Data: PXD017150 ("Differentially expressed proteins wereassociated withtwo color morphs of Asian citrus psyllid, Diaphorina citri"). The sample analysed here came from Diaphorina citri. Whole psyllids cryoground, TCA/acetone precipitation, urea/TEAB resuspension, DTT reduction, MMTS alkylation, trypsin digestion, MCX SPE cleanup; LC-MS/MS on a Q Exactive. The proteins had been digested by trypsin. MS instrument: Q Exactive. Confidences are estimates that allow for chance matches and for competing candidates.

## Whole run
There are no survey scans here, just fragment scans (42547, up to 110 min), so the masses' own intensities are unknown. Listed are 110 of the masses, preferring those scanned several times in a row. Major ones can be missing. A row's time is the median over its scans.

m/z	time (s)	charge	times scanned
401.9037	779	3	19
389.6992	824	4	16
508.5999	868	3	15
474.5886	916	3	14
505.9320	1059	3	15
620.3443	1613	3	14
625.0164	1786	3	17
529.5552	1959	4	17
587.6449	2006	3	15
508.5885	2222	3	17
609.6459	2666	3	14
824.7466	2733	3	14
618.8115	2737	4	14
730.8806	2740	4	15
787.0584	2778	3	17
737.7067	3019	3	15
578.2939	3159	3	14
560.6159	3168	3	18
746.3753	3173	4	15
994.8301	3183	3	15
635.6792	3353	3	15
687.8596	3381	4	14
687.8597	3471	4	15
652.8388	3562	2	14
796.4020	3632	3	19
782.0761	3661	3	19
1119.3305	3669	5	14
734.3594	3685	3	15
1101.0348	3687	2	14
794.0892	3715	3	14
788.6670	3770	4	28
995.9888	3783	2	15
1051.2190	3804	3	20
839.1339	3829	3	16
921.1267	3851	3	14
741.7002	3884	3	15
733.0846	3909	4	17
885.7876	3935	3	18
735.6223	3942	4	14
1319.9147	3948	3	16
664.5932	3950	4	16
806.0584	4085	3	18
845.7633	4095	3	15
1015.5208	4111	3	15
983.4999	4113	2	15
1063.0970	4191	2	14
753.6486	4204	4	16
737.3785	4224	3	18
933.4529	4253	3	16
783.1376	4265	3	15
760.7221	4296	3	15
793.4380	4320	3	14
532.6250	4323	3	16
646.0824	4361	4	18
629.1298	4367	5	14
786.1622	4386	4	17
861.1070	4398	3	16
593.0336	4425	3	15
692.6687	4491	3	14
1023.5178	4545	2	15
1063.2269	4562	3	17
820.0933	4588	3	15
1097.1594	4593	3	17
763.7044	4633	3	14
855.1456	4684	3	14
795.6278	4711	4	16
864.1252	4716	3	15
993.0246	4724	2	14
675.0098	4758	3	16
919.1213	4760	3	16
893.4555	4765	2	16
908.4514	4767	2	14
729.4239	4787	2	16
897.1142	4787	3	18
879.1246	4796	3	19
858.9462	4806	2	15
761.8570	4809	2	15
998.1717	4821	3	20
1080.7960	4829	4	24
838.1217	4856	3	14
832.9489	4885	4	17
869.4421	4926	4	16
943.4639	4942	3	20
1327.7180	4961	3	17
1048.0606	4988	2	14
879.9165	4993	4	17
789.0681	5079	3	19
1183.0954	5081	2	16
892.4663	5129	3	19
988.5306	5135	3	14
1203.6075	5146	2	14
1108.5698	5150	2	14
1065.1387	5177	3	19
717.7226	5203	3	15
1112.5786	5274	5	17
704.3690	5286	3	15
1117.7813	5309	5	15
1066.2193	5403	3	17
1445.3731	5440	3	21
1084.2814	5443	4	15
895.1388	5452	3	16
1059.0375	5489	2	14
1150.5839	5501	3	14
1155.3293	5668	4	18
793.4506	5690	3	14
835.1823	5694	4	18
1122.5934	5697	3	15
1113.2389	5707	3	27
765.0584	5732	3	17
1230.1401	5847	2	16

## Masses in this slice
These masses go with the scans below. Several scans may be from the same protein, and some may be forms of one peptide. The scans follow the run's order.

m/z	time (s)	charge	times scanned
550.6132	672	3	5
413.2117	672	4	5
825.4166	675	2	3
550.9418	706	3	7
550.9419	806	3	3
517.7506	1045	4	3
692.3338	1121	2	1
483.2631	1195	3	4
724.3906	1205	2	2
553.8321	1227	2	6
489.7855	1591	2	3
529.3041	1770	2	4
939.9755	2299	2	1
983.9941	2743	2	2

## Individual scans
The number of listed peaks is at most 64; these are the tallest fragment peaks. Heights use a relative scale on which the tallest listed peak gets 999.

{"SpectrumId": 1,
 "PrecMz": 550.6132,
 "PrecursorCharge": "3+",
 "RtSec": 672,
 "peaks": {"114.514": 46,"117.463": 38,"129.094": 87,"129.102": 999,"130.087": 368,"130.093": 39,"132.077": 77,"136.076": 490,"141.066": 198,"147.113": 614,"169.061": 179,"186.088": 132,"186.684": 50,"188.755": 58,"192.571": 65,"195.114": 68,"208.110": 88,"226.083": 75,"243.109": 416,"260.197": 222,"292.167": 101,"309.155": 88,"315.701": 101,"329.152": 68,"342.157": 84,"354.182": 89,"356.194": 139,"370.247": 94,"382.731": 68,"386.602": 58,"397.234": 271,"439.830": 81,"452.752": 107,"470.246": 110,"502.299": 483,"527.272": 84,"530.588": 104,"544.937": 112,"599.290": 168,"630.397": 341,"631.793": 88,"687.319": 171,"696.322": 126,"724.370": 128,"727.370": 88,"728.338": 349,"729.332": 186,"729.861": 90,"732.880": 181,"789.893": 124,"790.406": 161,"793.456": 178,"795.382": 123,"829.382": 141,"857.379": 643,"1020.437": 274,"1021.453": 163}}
Proposed sequence: ANQREEEYKNQIK [high, 99%]
Source protein: Tropomyosin isoform X4 (LOC103506877, A0A3Q0IN50)
Matched peaks:
* 129.102 = y1-H2O
* 130.087 = y1-NH3
* 136.076 = Imm-Y
* 147.113 = y1
* 169.061 = b2-NH3
* 186.088 = b2
* 243.109 = int NQ
* 260.197 = y2
* 292.167 = int YK
* 315.701 = y5^2+
* 356.194 = int NQI
* 370.247 = y3-H2O
* 397.234 = y6^2+
* 452.752 = y7-H2O^2+
* 470.246 = b4
* 502.299 = y4
* 544.937 = precursor-NH3^3+
* 599.290 = b5
* 630.397 = y5
* 631.793 = b10^2+
* 687.319 = b11-NH3^2+
* 724.370 = y11-NH3^2+
* 728.338 = b6
* 732.880 = y11^2+
* 789.893 = y12^2+
* 793.456 = y6
* 829.382 = a7
* 857.379 = b7
* 1020.437 = b8

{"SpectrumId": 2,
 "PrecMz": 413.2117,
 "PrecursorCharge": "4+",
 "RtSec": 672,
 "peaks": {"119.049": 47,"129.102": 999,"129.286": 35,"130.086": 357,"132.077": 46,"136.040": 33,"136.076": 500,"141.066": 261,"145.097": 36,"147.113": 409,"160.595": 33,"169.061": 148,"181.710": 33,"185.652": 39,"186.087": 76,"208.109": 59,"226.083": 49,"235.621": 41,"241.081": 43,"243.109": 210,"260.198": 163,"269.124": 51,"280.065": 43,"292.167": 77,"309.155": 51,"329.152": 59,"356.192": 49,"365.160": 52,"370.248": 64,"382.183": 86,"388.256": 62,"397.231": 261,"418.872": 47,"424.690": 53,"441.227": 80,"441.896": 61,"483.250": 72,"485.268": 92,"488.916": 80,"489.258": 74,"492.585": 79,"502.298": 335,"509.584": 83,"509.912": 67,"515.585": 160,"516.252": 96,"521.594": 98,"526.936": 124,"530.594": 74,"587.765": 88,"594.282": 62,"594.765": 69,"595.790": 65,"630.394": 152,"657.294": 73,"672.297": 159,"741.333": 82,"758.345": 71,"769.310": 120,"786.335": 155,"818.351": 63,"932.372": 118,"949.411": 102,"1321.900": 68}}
Same neutral mass as scan 1, in a different charge state and at about the same time. The peaks in common include that scan's b2, y1, y2, y4, y5 and y6^2+.
Proposed sequence: ANQREEEYKNQIK [high, 99%]
Source protein: Tropomyosin isoform X4 (LOC103506877, A0A3Q0IN50)
Matched peaks:
* 129.102 = y1-H2O
* 130.086 = y1-NH3
* 136.076 = Imm-Y
* 147.113 = y1
* 169.061 = b2-NH3
* 186.087 = b2
* 260.198 = y2
* 356.192 = int NQI
* 370.248 = y3-H2O
* 388.256 = y3
* 397.231 = y6^2+
* 485.268 = y4-NH3
* 488.916 = y11^3+
* 502.298 = y4
* 526.936 = y12^3+
* 630.394 = y5

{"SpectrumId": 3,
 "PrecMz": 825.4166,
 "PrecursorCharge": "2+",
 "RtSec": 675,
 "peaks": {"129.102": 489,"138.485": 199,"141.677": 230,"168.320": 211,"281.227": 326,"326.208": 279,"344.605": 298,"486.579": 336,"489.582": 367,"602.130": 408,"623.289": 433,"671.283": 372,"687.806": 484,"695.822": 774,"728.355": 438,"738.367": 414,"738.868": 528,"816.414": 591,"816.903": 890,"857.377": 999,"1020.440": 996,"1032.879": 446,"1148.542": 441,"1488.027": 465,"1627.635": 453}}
Proposed sequence: ANQREEEYKNQIK [fairly high, 90%]
Source protein: Tropomyosin isoform X4 (LOC103506877, A0A3Q0IN50)
Matched peaks:
* 129.102 = y1-H2O
* 623.289 = b10-NH3^2+
* 695.822 = b11^2+
* 816.414 = precursor-H2O^2+
* 816.903 = precursor-NH3^2+
* 857.377 = b7
* 1020.440 = b8
* 1148.542 = b9

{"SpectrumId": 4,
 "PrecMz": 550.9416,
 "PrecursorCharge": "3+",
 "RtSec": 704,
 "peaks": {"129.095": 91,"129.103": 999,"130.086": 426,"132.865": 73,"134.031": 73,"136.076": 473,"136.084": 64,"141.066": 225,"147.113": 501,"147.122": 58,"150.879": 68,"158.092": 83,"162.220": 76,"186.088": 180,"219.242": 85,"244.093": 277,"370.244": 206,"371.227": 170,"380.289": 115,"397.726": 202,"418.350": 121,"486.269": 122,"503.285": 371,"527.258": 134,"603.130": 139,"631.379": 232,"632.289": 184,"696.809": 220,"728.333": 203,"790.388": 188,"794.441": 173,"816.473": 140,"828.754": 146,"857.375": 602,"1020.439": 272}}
Against scan 1, the neutral mass is about 0.99 Da heavier. Shared peaks include that scan's b2, b6, b7, b8 and y1. Shifted by that mass, divided by the ion's charge: that scan's b10^2+ to 632.289, y4 to 503.285, y5 to 631.379, y6 to 794.441, y6^2+ to 397.726.
Proposed sequence: ANQREEEYKN[Deamidated]QIK [high, 98%]
Source protein: Tropomyosin isoform X4 (LOC103506877, A0A3Q0IN50)
Matched peaks:
* 129.103 = y1-H2O
* 130.086 = y1-NH3
* 136.076 = Imm-Y
* 147.113 = y1
* 158.092 = a2
* 186.088 = b2
* 244.093 = int N[Deamidated]Q
* 370.244 = y3-H2O
* 371.227 = y3-NH3
* 397.726 = y6^2+
* 503.285 = y4
* 631.379 = y5
* 632.289 = b10^2+
* 728.333 = b6
* 790.388 = y12^2+
* 794.441 = y6
* 857.375 = b7
* 1020.439 = b8

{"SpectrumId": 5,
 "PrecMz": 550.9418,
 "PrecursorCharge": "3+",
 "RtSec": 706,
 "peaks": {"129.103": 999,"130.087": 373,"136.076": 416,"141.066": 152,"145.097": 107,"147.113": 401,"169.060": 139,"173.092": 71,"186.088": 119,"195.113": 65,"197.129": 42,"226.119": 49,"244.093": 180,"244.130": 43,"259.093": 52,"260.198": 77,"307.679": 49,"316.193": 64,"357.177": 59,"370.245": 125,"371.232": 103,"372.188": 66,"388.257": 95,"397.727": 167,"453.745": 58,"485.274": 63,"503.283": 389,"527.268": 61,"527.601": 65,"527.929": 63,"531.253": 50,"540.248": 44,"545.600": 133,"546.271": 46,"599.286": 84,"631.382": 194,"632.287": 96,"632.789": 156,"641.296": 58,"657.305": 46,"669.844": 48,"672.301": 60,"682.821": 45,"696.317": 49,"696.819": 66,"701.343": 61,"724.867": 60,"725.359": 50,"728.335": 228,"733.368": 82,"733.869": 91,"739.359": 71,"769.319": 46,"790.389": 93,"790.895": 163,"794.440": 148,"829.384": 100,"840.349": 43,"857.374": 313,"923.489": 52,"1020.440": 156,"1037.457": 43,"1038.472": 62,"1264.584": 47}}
The same precursor as scan 4 and at about the same time. Shared peaks include scan 4's b8, b10^2+, y1, y4, y5, y6, y6^2+ and y12^2+.
Proposed sequence: ANQREEEYKN[Deamidated]QIK [high, 99%]
Source protein: Tropomyosin isoform X4 (LOC103506877, A0A3Q0IN50)
Matched peaks:
* 129.103 = y1-H2O
* 130.087 = y1-NH3
* 136.076 = Imm-Y
* 147.113 = y1
* 169.060 = b2-NH3
* 186.088 = b2
* 244.093 = int N[Deamidated]Q
* 244.130 = int KN[Deamidated]
* 259.093 = int EE
* 260.198 = y2
* 307.679 = y5-NH3^2+
* 316.193 = y5^2+
* 357.177 = int N[Deamidated]QI
* 370.245 = y3-H2O
* 371.232 = y3-NH3
* 372.188 = int KN[Deamidated]Q
* 388.257 = y3
* 397.727 = y6^2+
* 485.274 = y4-H2O
* 503.283 = y4
* 599.286 = b5
* 631.382 = y5
* 632.287 = b10^2+
* 696.317 = b11^2+
* 696.819 = b11^2+ M+1
* 724.867 = y11-NH3^2+
* 728.335 = b6
* 733.368 = y11^2+
* 733.869 = y11^2+ M+1
* 790.389 = y12^2+
* 790.895 = y12^2+ M+1
* 794.440 = y6
* 829.384 = a7
* 840.349 = b7-NH3
* 857.374 = b7
* 923.489 = y7
* 1020.440 = b8

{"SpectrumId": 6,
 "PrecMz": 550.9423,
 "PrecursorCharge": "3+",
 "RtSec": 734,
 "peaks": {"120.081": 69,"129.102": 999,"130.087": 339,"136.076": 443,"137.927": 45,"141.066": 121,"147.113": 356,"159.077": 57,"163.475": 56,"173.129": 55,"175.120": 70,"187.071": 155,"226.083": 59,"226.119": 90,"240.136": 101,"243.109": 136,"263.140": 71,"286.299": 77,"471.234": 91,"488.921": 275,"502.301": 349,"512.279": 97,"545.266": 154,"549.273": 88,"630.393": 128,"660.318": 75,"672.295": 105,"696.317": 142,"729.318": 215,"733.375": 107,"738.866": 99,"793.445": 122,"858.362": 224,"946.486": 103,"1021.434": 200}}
Against scan 3, the neutral mass is about 0.99 Da heavier. Moved by the same mass, divided by the ion's charge: that scan's b7 to 858.362, b8 to 1021.434, b11^2+ to 696.317.
Proposed sequence: AN[Deamidated]QREEEYKNQIK [fairly high, 95%]
Source protein: Tropomyosin isoform X4 (LOC103506877, A0A3Q0IN50)
Matched peaks:
* 129.102 = y1-H2O
* 130.087 = y1-NH3
* 136.076 = Imm-Y
* 147.113 = y1
* 159.077 = a2
* 187.071 = b2
* 243.109 = int NQ
* 471.234 = b4
* 488.921 = y11^3+
* 502.301 = y4
* 545.266 = precursor-NH3^3+
* 630.393 = y5
* 696.317 = b11^2+
* 729.318 = b6
* 858.362 = b7
* 1021.434 = b8

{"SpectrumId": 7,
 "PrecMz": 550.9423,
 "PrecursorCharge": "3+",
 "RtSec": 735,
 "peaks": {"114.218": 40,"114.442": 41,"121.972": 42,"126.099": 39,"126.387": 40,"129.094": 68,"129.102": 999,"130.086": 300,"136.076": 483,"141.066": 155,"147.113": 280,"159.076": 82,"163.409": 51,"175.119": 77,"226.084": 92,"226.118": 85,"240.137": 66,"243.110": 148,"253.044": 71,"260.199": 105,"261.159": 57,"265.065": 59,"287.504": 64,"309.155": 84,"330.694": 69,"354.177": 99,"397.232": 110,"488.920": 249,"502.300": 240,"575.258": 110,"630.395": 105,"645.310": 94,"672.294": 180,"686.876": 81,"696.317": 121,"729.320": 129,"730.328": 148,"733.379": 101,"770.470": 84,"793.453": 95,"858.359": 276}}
Same precursor as scan 6 and at about the same time. The peaks in common include scan 6's b6, b7, b11^2+, y1, y4, y5 and y11^3+.
Proposed sequence: AN[Deamidated]QREEEYKNQIK [fairly high, 85%]; else ANQ[Deamidated]REEEYKNQIK [very low, 15%]
These differ only in where the modification sits.
Source protein: Tropomyosin isoform X4 (LOC103506877, A0A3Q0IN50)
Matched peaks (first sequence):
* 129.102 = y1-H2O
* 130.086 = y1-NH3
* 136.076 = Imm-Y
* 147.113 = y1
* 159.076 = a2
* 243.110 = int NQ
* 260.199 = y2
* 397.232 = y6^2+
* 488.920 = y11^3+
* 502.300 = y4
* 575.258 = b9^2+
* 630.395 = y5
* 696.317 = b11^2+
* 729.320 = b6
* 793.453 = y6
* 858.359 = b7

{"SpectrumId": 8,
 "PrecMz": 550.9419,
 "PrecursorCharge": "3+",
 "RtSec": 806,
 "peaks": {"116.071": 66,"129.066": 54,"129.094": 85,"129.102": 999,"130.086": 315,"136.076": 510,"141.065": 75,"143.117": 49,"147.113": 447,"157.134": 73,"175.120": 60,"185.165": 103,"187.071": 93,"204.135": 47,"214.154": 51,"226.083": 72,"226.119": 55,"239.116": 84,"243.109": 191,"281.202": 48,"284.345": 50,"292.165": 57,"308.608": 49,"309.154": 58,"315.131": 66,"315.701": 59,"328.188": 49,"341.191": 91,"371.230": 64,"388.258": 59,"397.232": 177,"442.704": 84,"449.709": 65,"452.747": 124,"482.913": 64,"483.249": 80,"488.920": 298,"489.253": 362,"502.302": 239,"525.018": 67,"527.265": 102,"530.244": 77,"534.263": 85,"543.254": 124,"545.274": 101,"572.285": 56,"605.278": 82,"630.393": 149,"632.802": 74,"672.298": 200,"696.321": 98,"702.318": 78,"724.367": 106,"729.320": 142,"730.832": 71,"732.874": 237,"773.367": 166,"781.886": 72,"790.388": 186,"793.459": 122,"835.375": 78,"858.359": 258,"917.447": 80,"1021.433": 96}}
Same precursor as scan 5, but 2 min later. A modification may sit on another residue here, which would move the fragments between the two sites. The peaks in common include scan 5's b11^2+, y1, y3 and y12^2+.
Proposed sequence: AN[Deamidated]QREEEYKNQIK [high, 99%]
Source protein: Tropomyosin isoform X4 (LOC103506877, A0A3Q0IN50)
Matched peaks:
* 129.102 = y1-H2O
* 130.086 = y1-NH3
* 136.076 = Imm-Y
* 147.113 = y1
* 187.071 = b2
* 243.109 = int NQ
* 292.165 = int YK
* 315.131 = b3
* 315.701 = y5^2+
* 371.230 = y3-NH3
* 388.258 = y3
* 397.232 = y6^2+
* 452.747 = y7-H2O^2+
* 488.920 = y11^3+
* 489.253 = y11^3+ M+1
* 502.302 = y4
* 527.265 = y12^3+
* 543.254 = int QREE
* 545.274 = precursor-NH3^3+
* 630.393 = y5
* 696.321 = b11^2+
* 724.367 = y11-NH3^2+
* 729.320 = b6
* 732.874 = y11^2+
* 781.886 = y12-NH3^2+
* 790.388 = y12^2+
* 793.459 = y6
* 858.359 = b7
* 1021.433 = b8

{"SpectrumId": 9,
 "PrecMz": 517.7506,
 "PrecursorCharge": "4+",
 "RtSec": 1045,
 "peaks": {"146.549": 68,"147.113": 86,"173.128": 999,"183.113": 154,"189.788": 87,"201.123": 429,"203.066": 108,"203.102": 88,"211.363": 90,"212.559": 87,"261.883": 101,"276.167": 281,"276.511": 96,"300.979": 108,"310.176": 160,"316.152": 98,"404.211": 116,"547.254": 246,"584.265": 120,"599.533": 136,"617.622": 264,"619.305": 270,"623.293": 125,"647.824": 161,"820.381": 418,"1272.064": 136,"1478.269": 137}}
Proposed sequence: SLEVSEEKANQREEEYK [fairly high, 90%]
Source protein: Tropomyosin isoform X4 (LOC103506877, A0A3Q0IN50)
Matched peaks:
* 147.113 = y1
* 173.128 = a2
* 183.113 = b2-H2O
* 201.123 = b2
* 310.176 = y2
* 316.152 = int EVS
* 547.254 = y13^3+
* 623.293 = y15^3+
* 647.824 = y10^2+
* 820.381 = y13^2+

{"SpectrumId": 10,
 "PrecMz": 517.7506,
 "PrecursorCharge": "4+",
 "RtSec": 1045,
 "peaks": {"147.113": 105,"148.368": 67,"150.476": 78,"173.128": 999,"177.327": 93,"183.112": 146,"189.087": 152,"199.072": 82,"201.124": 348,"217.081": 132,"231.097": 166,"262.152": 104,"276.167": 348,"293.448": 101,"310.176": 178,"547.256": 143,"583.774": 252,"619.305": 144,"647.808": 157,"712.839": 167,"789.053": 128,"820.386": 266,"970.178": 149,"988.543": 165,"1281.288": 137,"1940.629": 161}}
Same precursor as scan 9 and at about the same time. The peaks in common include scan 9's b2, y1, y2, y13^2+ and y13^3+.
Proposed sequence: SLEVSEEKANQREEEYK [fairly high, 90%]
Source protein: Tropomyosin isoform X4 (LOC103506877, A0A3Q0IN50)
Matched peaks:
* 147.113 = y1
* 173.128 = a2
* 183.112 = b2-H2O
* 189.087 = int SE-CO
* 199.072 = int SE-H2O
* 201.124 = b2
* 217.081 = int SE
* 310.176 = y2
* 547.256 = y13^3+
* 583.774 = y9^2+
* 820.386 = y13^2+

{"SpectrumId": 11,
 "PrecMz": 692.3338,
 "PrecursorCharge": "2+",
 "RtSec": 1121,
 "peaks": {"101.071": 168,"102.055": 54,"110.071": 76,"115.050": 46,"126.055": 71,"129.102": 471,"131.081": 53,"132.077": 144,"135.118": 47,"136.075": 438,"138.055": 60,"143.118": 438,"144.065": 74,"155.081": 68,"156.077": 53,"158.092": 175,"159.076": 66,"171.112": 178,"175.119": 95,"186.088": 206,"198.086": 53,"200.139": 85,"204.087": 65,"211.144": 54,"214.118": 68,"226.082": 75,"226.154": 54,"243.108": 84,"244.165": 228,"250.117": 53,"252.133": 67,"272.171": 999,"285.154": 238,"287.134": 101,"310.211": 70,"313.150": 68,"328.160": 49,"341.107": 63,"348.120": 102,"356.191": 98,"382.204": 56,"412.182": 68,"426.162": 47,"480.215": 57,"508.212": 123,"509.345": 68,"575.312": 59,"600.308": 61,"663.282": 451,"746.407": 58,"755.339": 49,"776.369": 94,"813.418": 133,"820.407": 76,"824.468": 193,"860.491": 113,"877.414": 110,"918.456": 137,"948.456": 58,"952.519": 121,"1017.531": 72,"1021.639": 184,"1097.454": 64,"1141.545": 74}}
Proposed sequence: NQDNVNVVNDPR [fairly high, 90%]
Source protein: Muscle M-line assembly protein unc-89-like (LOC103518675, A0A1S4EMH7)
Matched peaks:
* 101.071 = Imm-Q
* 158.092 = y1-NH3
* 175.119 = y1
* 226.082 = b2-NH3
* 243.108 = b2
* 272.171 = y2
* 328.160 = int NVN
* 341.107 = b3-NH3
* 600.308 = y5
* 813.418 = y7

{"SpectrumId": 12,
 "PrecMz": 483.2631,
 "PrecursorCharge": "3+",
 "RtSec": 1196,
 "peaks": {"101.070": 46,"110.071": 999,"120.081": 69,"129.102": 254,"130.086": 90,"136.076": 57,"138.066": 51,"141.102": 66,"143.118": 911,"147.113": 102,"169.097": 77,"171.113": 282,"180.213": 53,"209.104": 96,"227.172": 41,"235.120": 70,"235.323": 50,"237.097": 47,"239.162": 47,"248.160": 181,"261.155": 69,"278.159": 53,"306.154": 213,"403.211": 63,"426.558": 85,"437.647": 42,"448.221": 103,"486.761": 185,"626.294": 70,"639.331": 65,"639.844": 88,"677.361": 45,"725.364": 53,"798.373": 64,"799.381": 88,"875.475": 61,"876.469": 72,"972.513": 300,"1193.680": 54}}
Proposed sequence: AVPAHPPTAQMVTK [fairly high, 90%]
Source protein: Histone H1-like (LOC103518306, A0A1S3DH05)
Matched peaks:
* 101.070 = Imm-Q
* 110.071 = Imm-H
* 129.102 = y1-H2O
* 130.086 = y1-NH3
* 141.102 = int PA-CO
* 143.118 = a2
* 147.113 = y1
* 169.097 = int PA
* 171.113 = b2
* 209.104 = int AH
* 235.120 = int HP
* 248.160 = y2
* 278.159 = b6-H2O^2+
* 306.154 = int PAH
* 403.211 = int PAHP
* 426.558 = y12^3+
* 486.761 = y9^2+
* 626.294 = int PPTAQM
* 639.331 = y12^2+
* 677.361 = y6
* 875.475 = y8
* 972.513 = y9

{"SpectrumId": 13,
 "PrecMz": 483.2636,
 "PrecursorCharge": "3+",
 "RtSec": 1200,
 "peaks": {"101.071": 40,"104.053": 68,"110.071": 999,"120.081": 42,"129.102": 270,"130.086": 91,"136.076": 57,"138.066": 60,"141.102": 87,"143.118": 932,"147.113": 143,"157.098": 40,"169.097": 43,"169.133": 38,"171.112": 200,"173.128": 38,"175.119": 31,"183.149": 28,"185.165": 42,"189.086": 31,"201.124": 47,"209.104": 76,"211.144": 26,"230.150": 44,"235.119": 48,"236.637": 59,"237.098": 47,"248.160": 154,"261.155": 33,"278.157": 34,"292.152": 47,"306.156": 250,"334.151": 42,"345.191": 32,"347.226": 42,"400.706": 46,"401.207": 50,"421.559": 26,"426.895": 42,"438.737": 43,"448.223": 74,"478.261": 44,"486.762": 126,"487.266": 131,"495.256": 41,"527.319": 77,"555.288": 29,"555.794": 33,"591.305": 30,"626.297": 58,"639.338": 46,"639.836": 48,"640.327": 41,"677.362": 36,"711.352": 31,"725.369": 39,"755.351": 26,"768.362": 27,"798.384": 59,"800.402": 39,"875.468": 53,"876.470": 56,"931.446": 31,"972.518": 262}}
The same precursor as scan 12 and at about the same time. The peaks in common include scan 12's b2, y1, y2, y6, y8, y9, y9^2+ and y12^2+.
Proposed sequence: AVPAHPPTAQMVTK [high, 99%]
Source protein: Histone H1-like (LOC103518306, A0A1S3DH05)
Matched peaks:
* 101.071 = Imm-Q
* 104.053 = Imm-M
* 110.071 = Imm-H
* 129.102 = y1-H2O
* 130.086 = y1-NH3
* 141.102 = int PA-CO
* 143.118 = a2
* 147.113 = y1
* 169.097 = int PA
* 171.112 = b2
* 173.128 = int VT-CO
* 201.124 = int VT
* 209.104 = int AH
* 230.150 = y2-H2O
* 235.119 = int HP
* 248.160 = y2
* 278.157 = b6-H2O^2+
* 306.156 = int PAH
* 347.226 = y3
* 478.261 = y4
* 486.762 = y9^2+
* 487.266 = y9^2+ M+1
* 495.256 = int PPTAQ
* 555.288 = y10^2+
* 555.794 = y10^2+ M+1
* 626.297 = int PPTAQM
* 639.338 = y12^2+
* 639.836 = y12^2+ M+1
* 677.362 = y6
* 875.468 = y8
* 876.470 = y8 M+1
* 972.518 = y9

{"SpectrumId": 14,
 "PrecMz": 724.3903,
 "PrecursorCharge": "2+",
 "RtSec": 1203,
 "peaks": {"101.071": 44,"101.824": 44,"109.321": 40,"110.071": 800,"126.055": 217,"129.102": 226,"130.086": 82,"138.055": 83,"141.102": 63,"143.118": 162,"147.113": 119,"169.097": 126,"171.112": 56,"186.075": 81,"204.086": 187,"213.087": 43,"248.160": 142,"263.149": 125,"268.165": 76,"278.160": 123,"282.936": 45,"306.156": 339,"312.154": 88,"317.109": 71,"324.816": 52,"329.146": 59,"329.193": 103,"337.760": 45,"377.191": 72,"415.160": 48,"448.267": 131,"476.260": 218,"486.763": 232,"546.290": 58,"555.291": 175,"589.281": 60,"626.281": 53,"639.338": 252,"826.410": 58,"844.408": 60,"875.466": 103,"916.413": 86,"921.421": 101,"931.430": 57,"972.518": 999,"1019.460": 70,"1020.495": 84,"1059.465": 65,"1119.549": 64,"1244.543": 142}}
Same neutral mass as scan 12, in a different charge state and at about the same time. Recurring here: scan 12's b2, y1, y2, y8, y9, y9^2+ and y12^2+.
Proposed sequence: AVPAHPPTAQMVTK [high, 99%]
Source protein: Histone H1-like (LOC103518306, A0A1S3DH05)
Matched peaks:
* 101.071 = Imm-Q
* 110.071 = Imm-H
* 129.102 = y1-H2O
* 130.086 = y1-NH3
* 141.102 = int PA-CO
* 143.118 = a2
* 147.113 = y1
* 169.097 = int PA
* 171.112 = b2
* 248.160 = y2
* 268.165 = b3
* 306.156 = int PAH
* 448.267 = a5
* 476.260 = b5
* 486.763 = y9^2+
* 546.290 = y10-H2O^2+
* 555.291 = y10^2+
* 639.338 = y12^2+
* 875.466 = y8
* 972.518 = y9

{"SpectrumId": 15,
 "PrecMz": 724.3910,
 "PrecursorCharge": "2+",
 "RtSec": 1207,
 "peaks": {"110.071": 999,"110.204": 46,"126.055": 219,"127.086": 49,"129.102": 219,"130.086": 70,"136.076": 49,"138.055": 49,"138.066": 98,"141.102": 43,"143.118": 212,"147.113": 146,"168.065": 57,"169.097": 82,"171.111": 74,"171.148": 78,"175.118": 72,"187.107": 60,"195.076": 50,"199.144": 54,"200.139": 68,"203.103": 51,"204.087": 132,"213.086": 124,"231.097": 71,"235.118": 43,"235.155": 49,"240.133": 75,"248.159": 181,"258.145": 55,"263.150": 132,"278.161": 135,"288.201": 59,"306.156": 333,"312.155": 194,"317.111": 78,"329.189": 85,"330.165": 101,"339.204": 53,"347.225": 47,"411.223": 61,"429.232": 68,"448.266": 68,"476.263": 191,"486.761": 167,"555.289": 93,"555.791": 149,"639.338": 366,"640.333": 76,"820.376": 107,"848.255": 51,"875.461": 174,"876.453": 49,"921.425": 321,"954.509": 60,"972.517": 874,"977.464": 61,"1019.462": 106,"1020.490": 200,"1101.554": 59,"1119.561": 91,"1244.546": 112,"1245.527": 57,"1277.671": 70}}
Same neutral mass as scan 12, in a different charge state and at about the same time. Recurring here: scan 12's b2, y1, y2, y8, y9, y9^2+ and y12^2+.
Proposed sequence: AVPAHPPTAQMVTK [high, 99%]
Source protein: Histone H1-like (LOC103518306, A0A1S3DH05)
Matched peaks:
* 110.071 = Imm-H
* 129.102 = y1-H2O
* 130.086 = y1-NH3
* 141.102 = int PA-CO
* 143.118 = a2
* 147.113 = y1
* 169.097 = int PA
* 171.111 = b2
* 235.118 = int HP
* 248.159 = y2
* 306.156 = int PAH
* 339.204 = b4
* 347.225 = y3
* 429.232 = y8-H2O^2+
* 448.266 = a5
* 476.263 = b5
* 486.761 = y9^2+
* 555.289 = y10^2+
* 639.338 = y12^2+
* 875.461 = y8
* 954.509 = y9-H2O
* 972.517 = y9
* 1101.554 = b11
* 1277.671 = y12

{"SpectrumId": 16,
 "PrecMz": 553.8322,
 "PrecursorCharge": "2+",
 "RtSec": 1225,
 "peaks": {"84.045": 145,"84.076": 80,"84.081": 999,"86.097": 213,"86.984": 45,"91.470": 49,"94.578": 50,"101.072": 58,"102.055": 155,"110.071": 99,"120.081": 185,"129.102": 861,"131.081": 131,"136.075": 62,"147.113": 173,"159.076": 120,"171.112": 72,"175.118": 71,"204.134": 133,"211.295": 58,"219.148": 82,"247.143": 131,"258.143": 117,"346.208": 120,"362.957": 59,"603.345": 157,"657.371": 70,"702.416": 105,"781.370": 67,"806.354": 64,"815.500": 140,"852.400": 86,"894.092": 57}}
Proposed sequence: KYLVSAVAAGK [high, 99%]
Source protein: Histone H1-like (LOC103518306, A0A1S3DH05)
Matched peaks:
* 84.081 = Imm-K-NH3
* 86.097 = Imm-L/I
* 129.102 = y1-H2O
* 136.075 = Imm-Y
* 147.113 = y1
* 204.134 = y2
* 258.143 = y3-NH3
* 346.208 = y4
* 603.345 = y7
* 702.416 = y8
* 815.500 = y9

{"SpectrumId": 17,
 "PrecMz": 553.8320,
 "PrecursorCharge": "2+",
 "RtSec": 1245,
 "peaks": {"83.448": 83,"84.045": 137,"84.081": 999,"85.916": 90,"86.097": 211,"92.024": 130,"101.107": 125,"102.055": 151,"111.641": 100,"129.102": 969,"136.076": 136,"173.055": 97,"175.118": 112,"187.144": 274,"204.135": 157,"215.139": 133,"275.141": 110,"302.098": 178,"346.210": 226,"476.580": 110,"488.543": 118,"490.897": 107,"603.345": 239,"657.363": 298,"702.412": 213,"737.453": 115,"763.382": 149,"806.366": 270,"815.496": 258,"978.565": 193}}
The same precursor as scan 16 and at about the same time. Shared peaks include that scan's y2, y4, y7, y8 and y9.
Proposed sequence: KYLVSAVAAGK [high, 99%]
Source protein: Histone H1-like (LOC103518306, A0A1S3DH05)
Matched peaks:
* 84.081 = Imm-K-NH3
* 86.097 = Imm-L/I
* 101.107 = a1
* 129.102 = y1-H2O
* 136.076 = Imm-Y
* 204.135 = y2
* 275.141 = b2-NH3
* 346.210 = y4
* 603.345 = y7
* 702.412 = y8
* 815.496 = y9
* 978.565 = y10

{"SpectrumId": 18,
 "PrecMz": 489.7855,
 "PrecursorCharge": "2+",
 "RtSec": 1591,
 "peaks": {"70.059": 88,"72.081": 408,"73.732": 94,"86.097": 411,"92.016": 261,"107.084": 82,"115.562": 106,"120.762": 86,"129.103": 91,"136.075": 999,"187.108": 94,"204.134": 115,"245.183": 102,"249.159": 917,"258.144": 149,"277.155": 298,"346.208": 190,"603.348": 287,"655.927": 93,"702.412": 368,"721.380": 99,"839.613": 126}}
Compared with scan 17, the neutral mass is about 128.09 Da lighter. Recurring here: that scan's y2, y4, y7 and y8.
Proposed sequence: YLVSAVAAGK [fairly high, 90%]
Source protein: Histone H1-like (LOC103518306, A0A1S3DH05)
Matched peaks:
* 72.081 = Imm-V
* 86.097 = Imm-L/I
* 129.103 = y1-H2O
* 136.075 = Imm-Y
* 187.108 = y2-NH3
* 204.134 = y2
* 249.159 = a2
* 258.144 = y3-NH3
* 277.155 = b2
* 346.208 = y4
* 603.348 = y7
* 702.412 = y8

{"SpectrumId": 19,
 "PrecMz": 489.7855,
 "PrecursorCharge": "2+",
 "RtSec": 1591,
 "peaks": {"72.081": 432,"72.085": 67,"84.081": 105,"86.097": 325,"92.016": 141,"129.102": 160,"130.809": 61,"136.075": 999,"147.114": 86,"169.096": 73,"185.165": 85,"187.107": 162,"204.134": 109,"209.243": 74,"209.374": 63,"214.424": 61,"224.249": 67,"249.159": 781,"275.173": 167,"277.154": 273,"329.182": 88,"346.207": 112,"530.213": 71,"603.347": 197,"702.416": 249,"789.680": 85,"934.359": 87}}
The same precursor as scan 18 and at about the same time. Recurring here: that scan's b2, y2, y4, y7 and y8.
Proposed sequence: YLVSAVAAGK [high, 99%]
Source protein: Histone H1-like (LOC103518306, A0A1S3DH05)
Matched peaks:
* 72.081 = Imm-V
* 84.081 = Imm-K-NH3
* 86.097 = Imm-L/I
* 129.102 = y1-H2O
* 136.075 = Imm-Y
* 147.114 = y1
* 187.107 = y2-NH3
* 204.134 = y2
* 249.159 = a2
* 275.173 = y3
* 277.154 = b2
* 329.182 = y4-NH3
* 346.207 = y4
* 603.347 = y7
* 702.416 = y8

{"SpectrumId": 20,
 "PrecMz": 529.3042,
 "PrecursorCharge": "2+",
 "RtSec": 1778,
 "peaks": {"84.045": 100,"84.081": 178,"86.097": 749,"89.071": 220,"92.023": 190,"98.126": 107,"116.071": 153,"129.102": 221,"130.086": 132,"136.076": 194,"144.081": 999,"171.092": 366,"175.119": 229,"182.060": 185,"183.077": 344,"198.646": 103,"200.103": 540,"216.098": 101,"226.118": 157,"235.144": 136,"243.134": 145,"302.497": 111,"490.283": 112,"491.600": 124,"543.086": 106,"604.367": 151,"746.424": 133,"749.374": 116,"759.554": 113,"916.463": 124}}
Proposed sequence: no reliable match

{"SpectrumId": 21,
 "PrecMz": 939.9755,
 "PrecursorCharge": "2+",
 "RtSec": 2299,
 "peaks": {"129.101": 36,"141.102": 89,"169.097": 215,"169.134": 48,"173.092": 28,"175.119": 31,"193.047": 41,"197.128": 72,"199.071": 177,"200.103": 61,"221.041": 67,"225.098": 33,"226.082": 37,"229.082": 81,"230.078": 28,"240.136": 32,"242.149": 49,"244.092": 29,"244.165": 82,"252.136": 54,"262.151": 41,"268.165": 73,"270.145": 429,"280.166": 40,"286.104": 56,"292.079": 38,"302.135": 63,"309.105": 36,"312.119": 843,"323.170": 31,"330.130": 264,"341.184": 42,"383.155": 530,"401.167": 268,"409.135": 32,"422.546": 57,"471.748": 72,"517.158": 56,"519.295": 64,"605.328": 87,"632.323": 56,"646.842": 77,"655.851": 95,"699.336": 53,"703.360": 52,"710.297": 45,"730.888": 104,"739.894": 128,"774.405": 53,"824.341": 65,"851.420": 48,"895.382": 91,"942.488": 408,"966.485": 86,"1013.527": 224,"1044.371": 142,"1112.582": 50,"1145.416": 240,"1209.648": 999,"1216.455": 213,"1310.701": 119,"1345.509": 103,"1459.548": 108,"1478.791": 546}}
Proposed sequence: [Acetyl]-ADTAPATPVAPAAASAETPK [high, 99%]
Source protein: Histone H1-like (LOC103518306, A0A1S3DH05)
Matched peaks:
* 129.101 = y1-H2O
* 141.102 = int AP-CO
* 169.097 = int AP
* 169.134 = int PV-CO
* 173.092 = int TA
* 197.128 = int PV
* 229.082 = b2
* 240.136 = int APA
* 244.165 = y2
* 252.136 = int TAP-H2O
* 268.165 = int PVA
* 270.145 = int TAP
* 302.135 = a3
* 312.119 = b3-H2O
* 330.130 = b3
* 341.184 = int TAPA
* 383.155 = b4-H2O
* 401.167 = b4
* 471.748 = y10^2+
* 605.328 = y13^2+
* 632.323 = y6
* 646.842 = y14-H2O^2+
* 655.851 = y14^2+
* 703.360 = y7
* 730.888 = y16-H2O^2+
* 739.894 = y16^2+
* 774.405 = y8
* 942.488 = y10
* 1013.527 = y11
* 1209.648 = y13
* 1310.701 = y14
* 1478.791 = y16

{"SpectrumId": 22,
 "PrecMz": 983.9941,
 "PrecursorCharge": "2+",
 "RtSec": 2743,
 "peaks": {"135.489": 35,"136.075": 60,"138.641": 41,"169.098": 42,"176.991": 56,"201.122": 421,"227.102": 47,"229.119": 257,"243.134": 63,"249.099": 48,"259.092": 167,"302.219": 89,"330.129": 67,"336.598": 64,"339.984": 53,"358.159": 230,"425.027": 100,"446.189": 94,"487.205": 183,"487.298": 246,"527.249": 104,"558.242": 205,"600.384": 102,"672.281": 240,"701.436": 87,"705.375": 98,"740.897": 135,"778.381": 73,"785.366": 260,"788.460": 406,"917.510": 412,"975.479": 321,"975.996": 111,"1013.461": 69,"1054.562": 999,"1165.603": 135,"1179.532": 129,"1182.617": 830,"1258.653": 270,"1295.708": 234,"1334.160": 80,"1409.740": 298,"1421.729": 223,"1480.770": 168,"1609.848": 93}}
Proposed sequence: unknown

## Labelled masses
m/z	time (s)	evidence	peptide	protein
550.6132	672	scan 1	ANQREEEYKNQIK	Tropomyosin isoform X4 (A0A3Q0IN50)
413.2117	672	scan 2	ANQREEEYKNQIK	Tropomyosin isoform X4 (A0A3Q0IN50)
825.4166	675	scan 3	ANQREEEYKNQIK	Tropomyosin isoform X4 (A0A3Q0IN50)
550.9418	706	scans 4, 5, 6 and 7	ANQREEEYKN[Deamidated]QIK	Tropomyosin isoform X4 (A0A3Q0IN50)
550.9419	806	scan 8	AN[Deamidated]QREEEYKNQIK	Tropomyosin isoform X4 (A0A3Q0IN50)
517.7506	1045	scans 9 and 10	SLEVSEEKANQREEEYK	Tropomyosin isoform X4 (A0A3Q0IN50)
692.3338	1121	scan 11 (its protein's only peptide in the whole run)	NQDNVNVVNDPR	Muscle M-line assembly protein unc-89-like (A0A1S4EMH7) (rests on one peptide)
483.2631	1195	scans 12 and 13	AVPAHPPTAQMVTK	Histone H1-like (A0A1S3DH05)
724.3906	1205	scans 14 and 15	AVPAHPPTAQMVTK	Histone H1-like (A0A1S3DH05)
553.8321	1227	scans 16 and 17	KYLVSAVAAGK	Histone H1-like (A0A1S3DH05)
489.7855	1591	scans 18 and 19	YLVSAVAAGK	Histone H1-like (A0A1S3DH05)
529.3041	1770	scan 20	not assigned	-
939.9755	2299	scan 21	[Acetyl]-ADTAPATPVAPAAASAETPK	Histone H1-like (A0A1S3DH05)
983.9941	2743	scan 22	not assigned	-

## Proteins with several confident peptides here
- Scans 1, 2, 3, 4, 5, 6, 7, 8, 9 and 10: 2 peptides of Tropomyosin isoform X4 (LOC103506877, A0A3Q0IN50). These scans cover residues 206-226 of its 316 residues.
- Scans 12, 13, 14, 15, 16, 17, 18, 19 and 21: 4 peptides of Histone H1-like (LOC103518306, A0A1S3DH05). These scans cover residues 2-21, 38-51 and 88-98 of its 215 residues.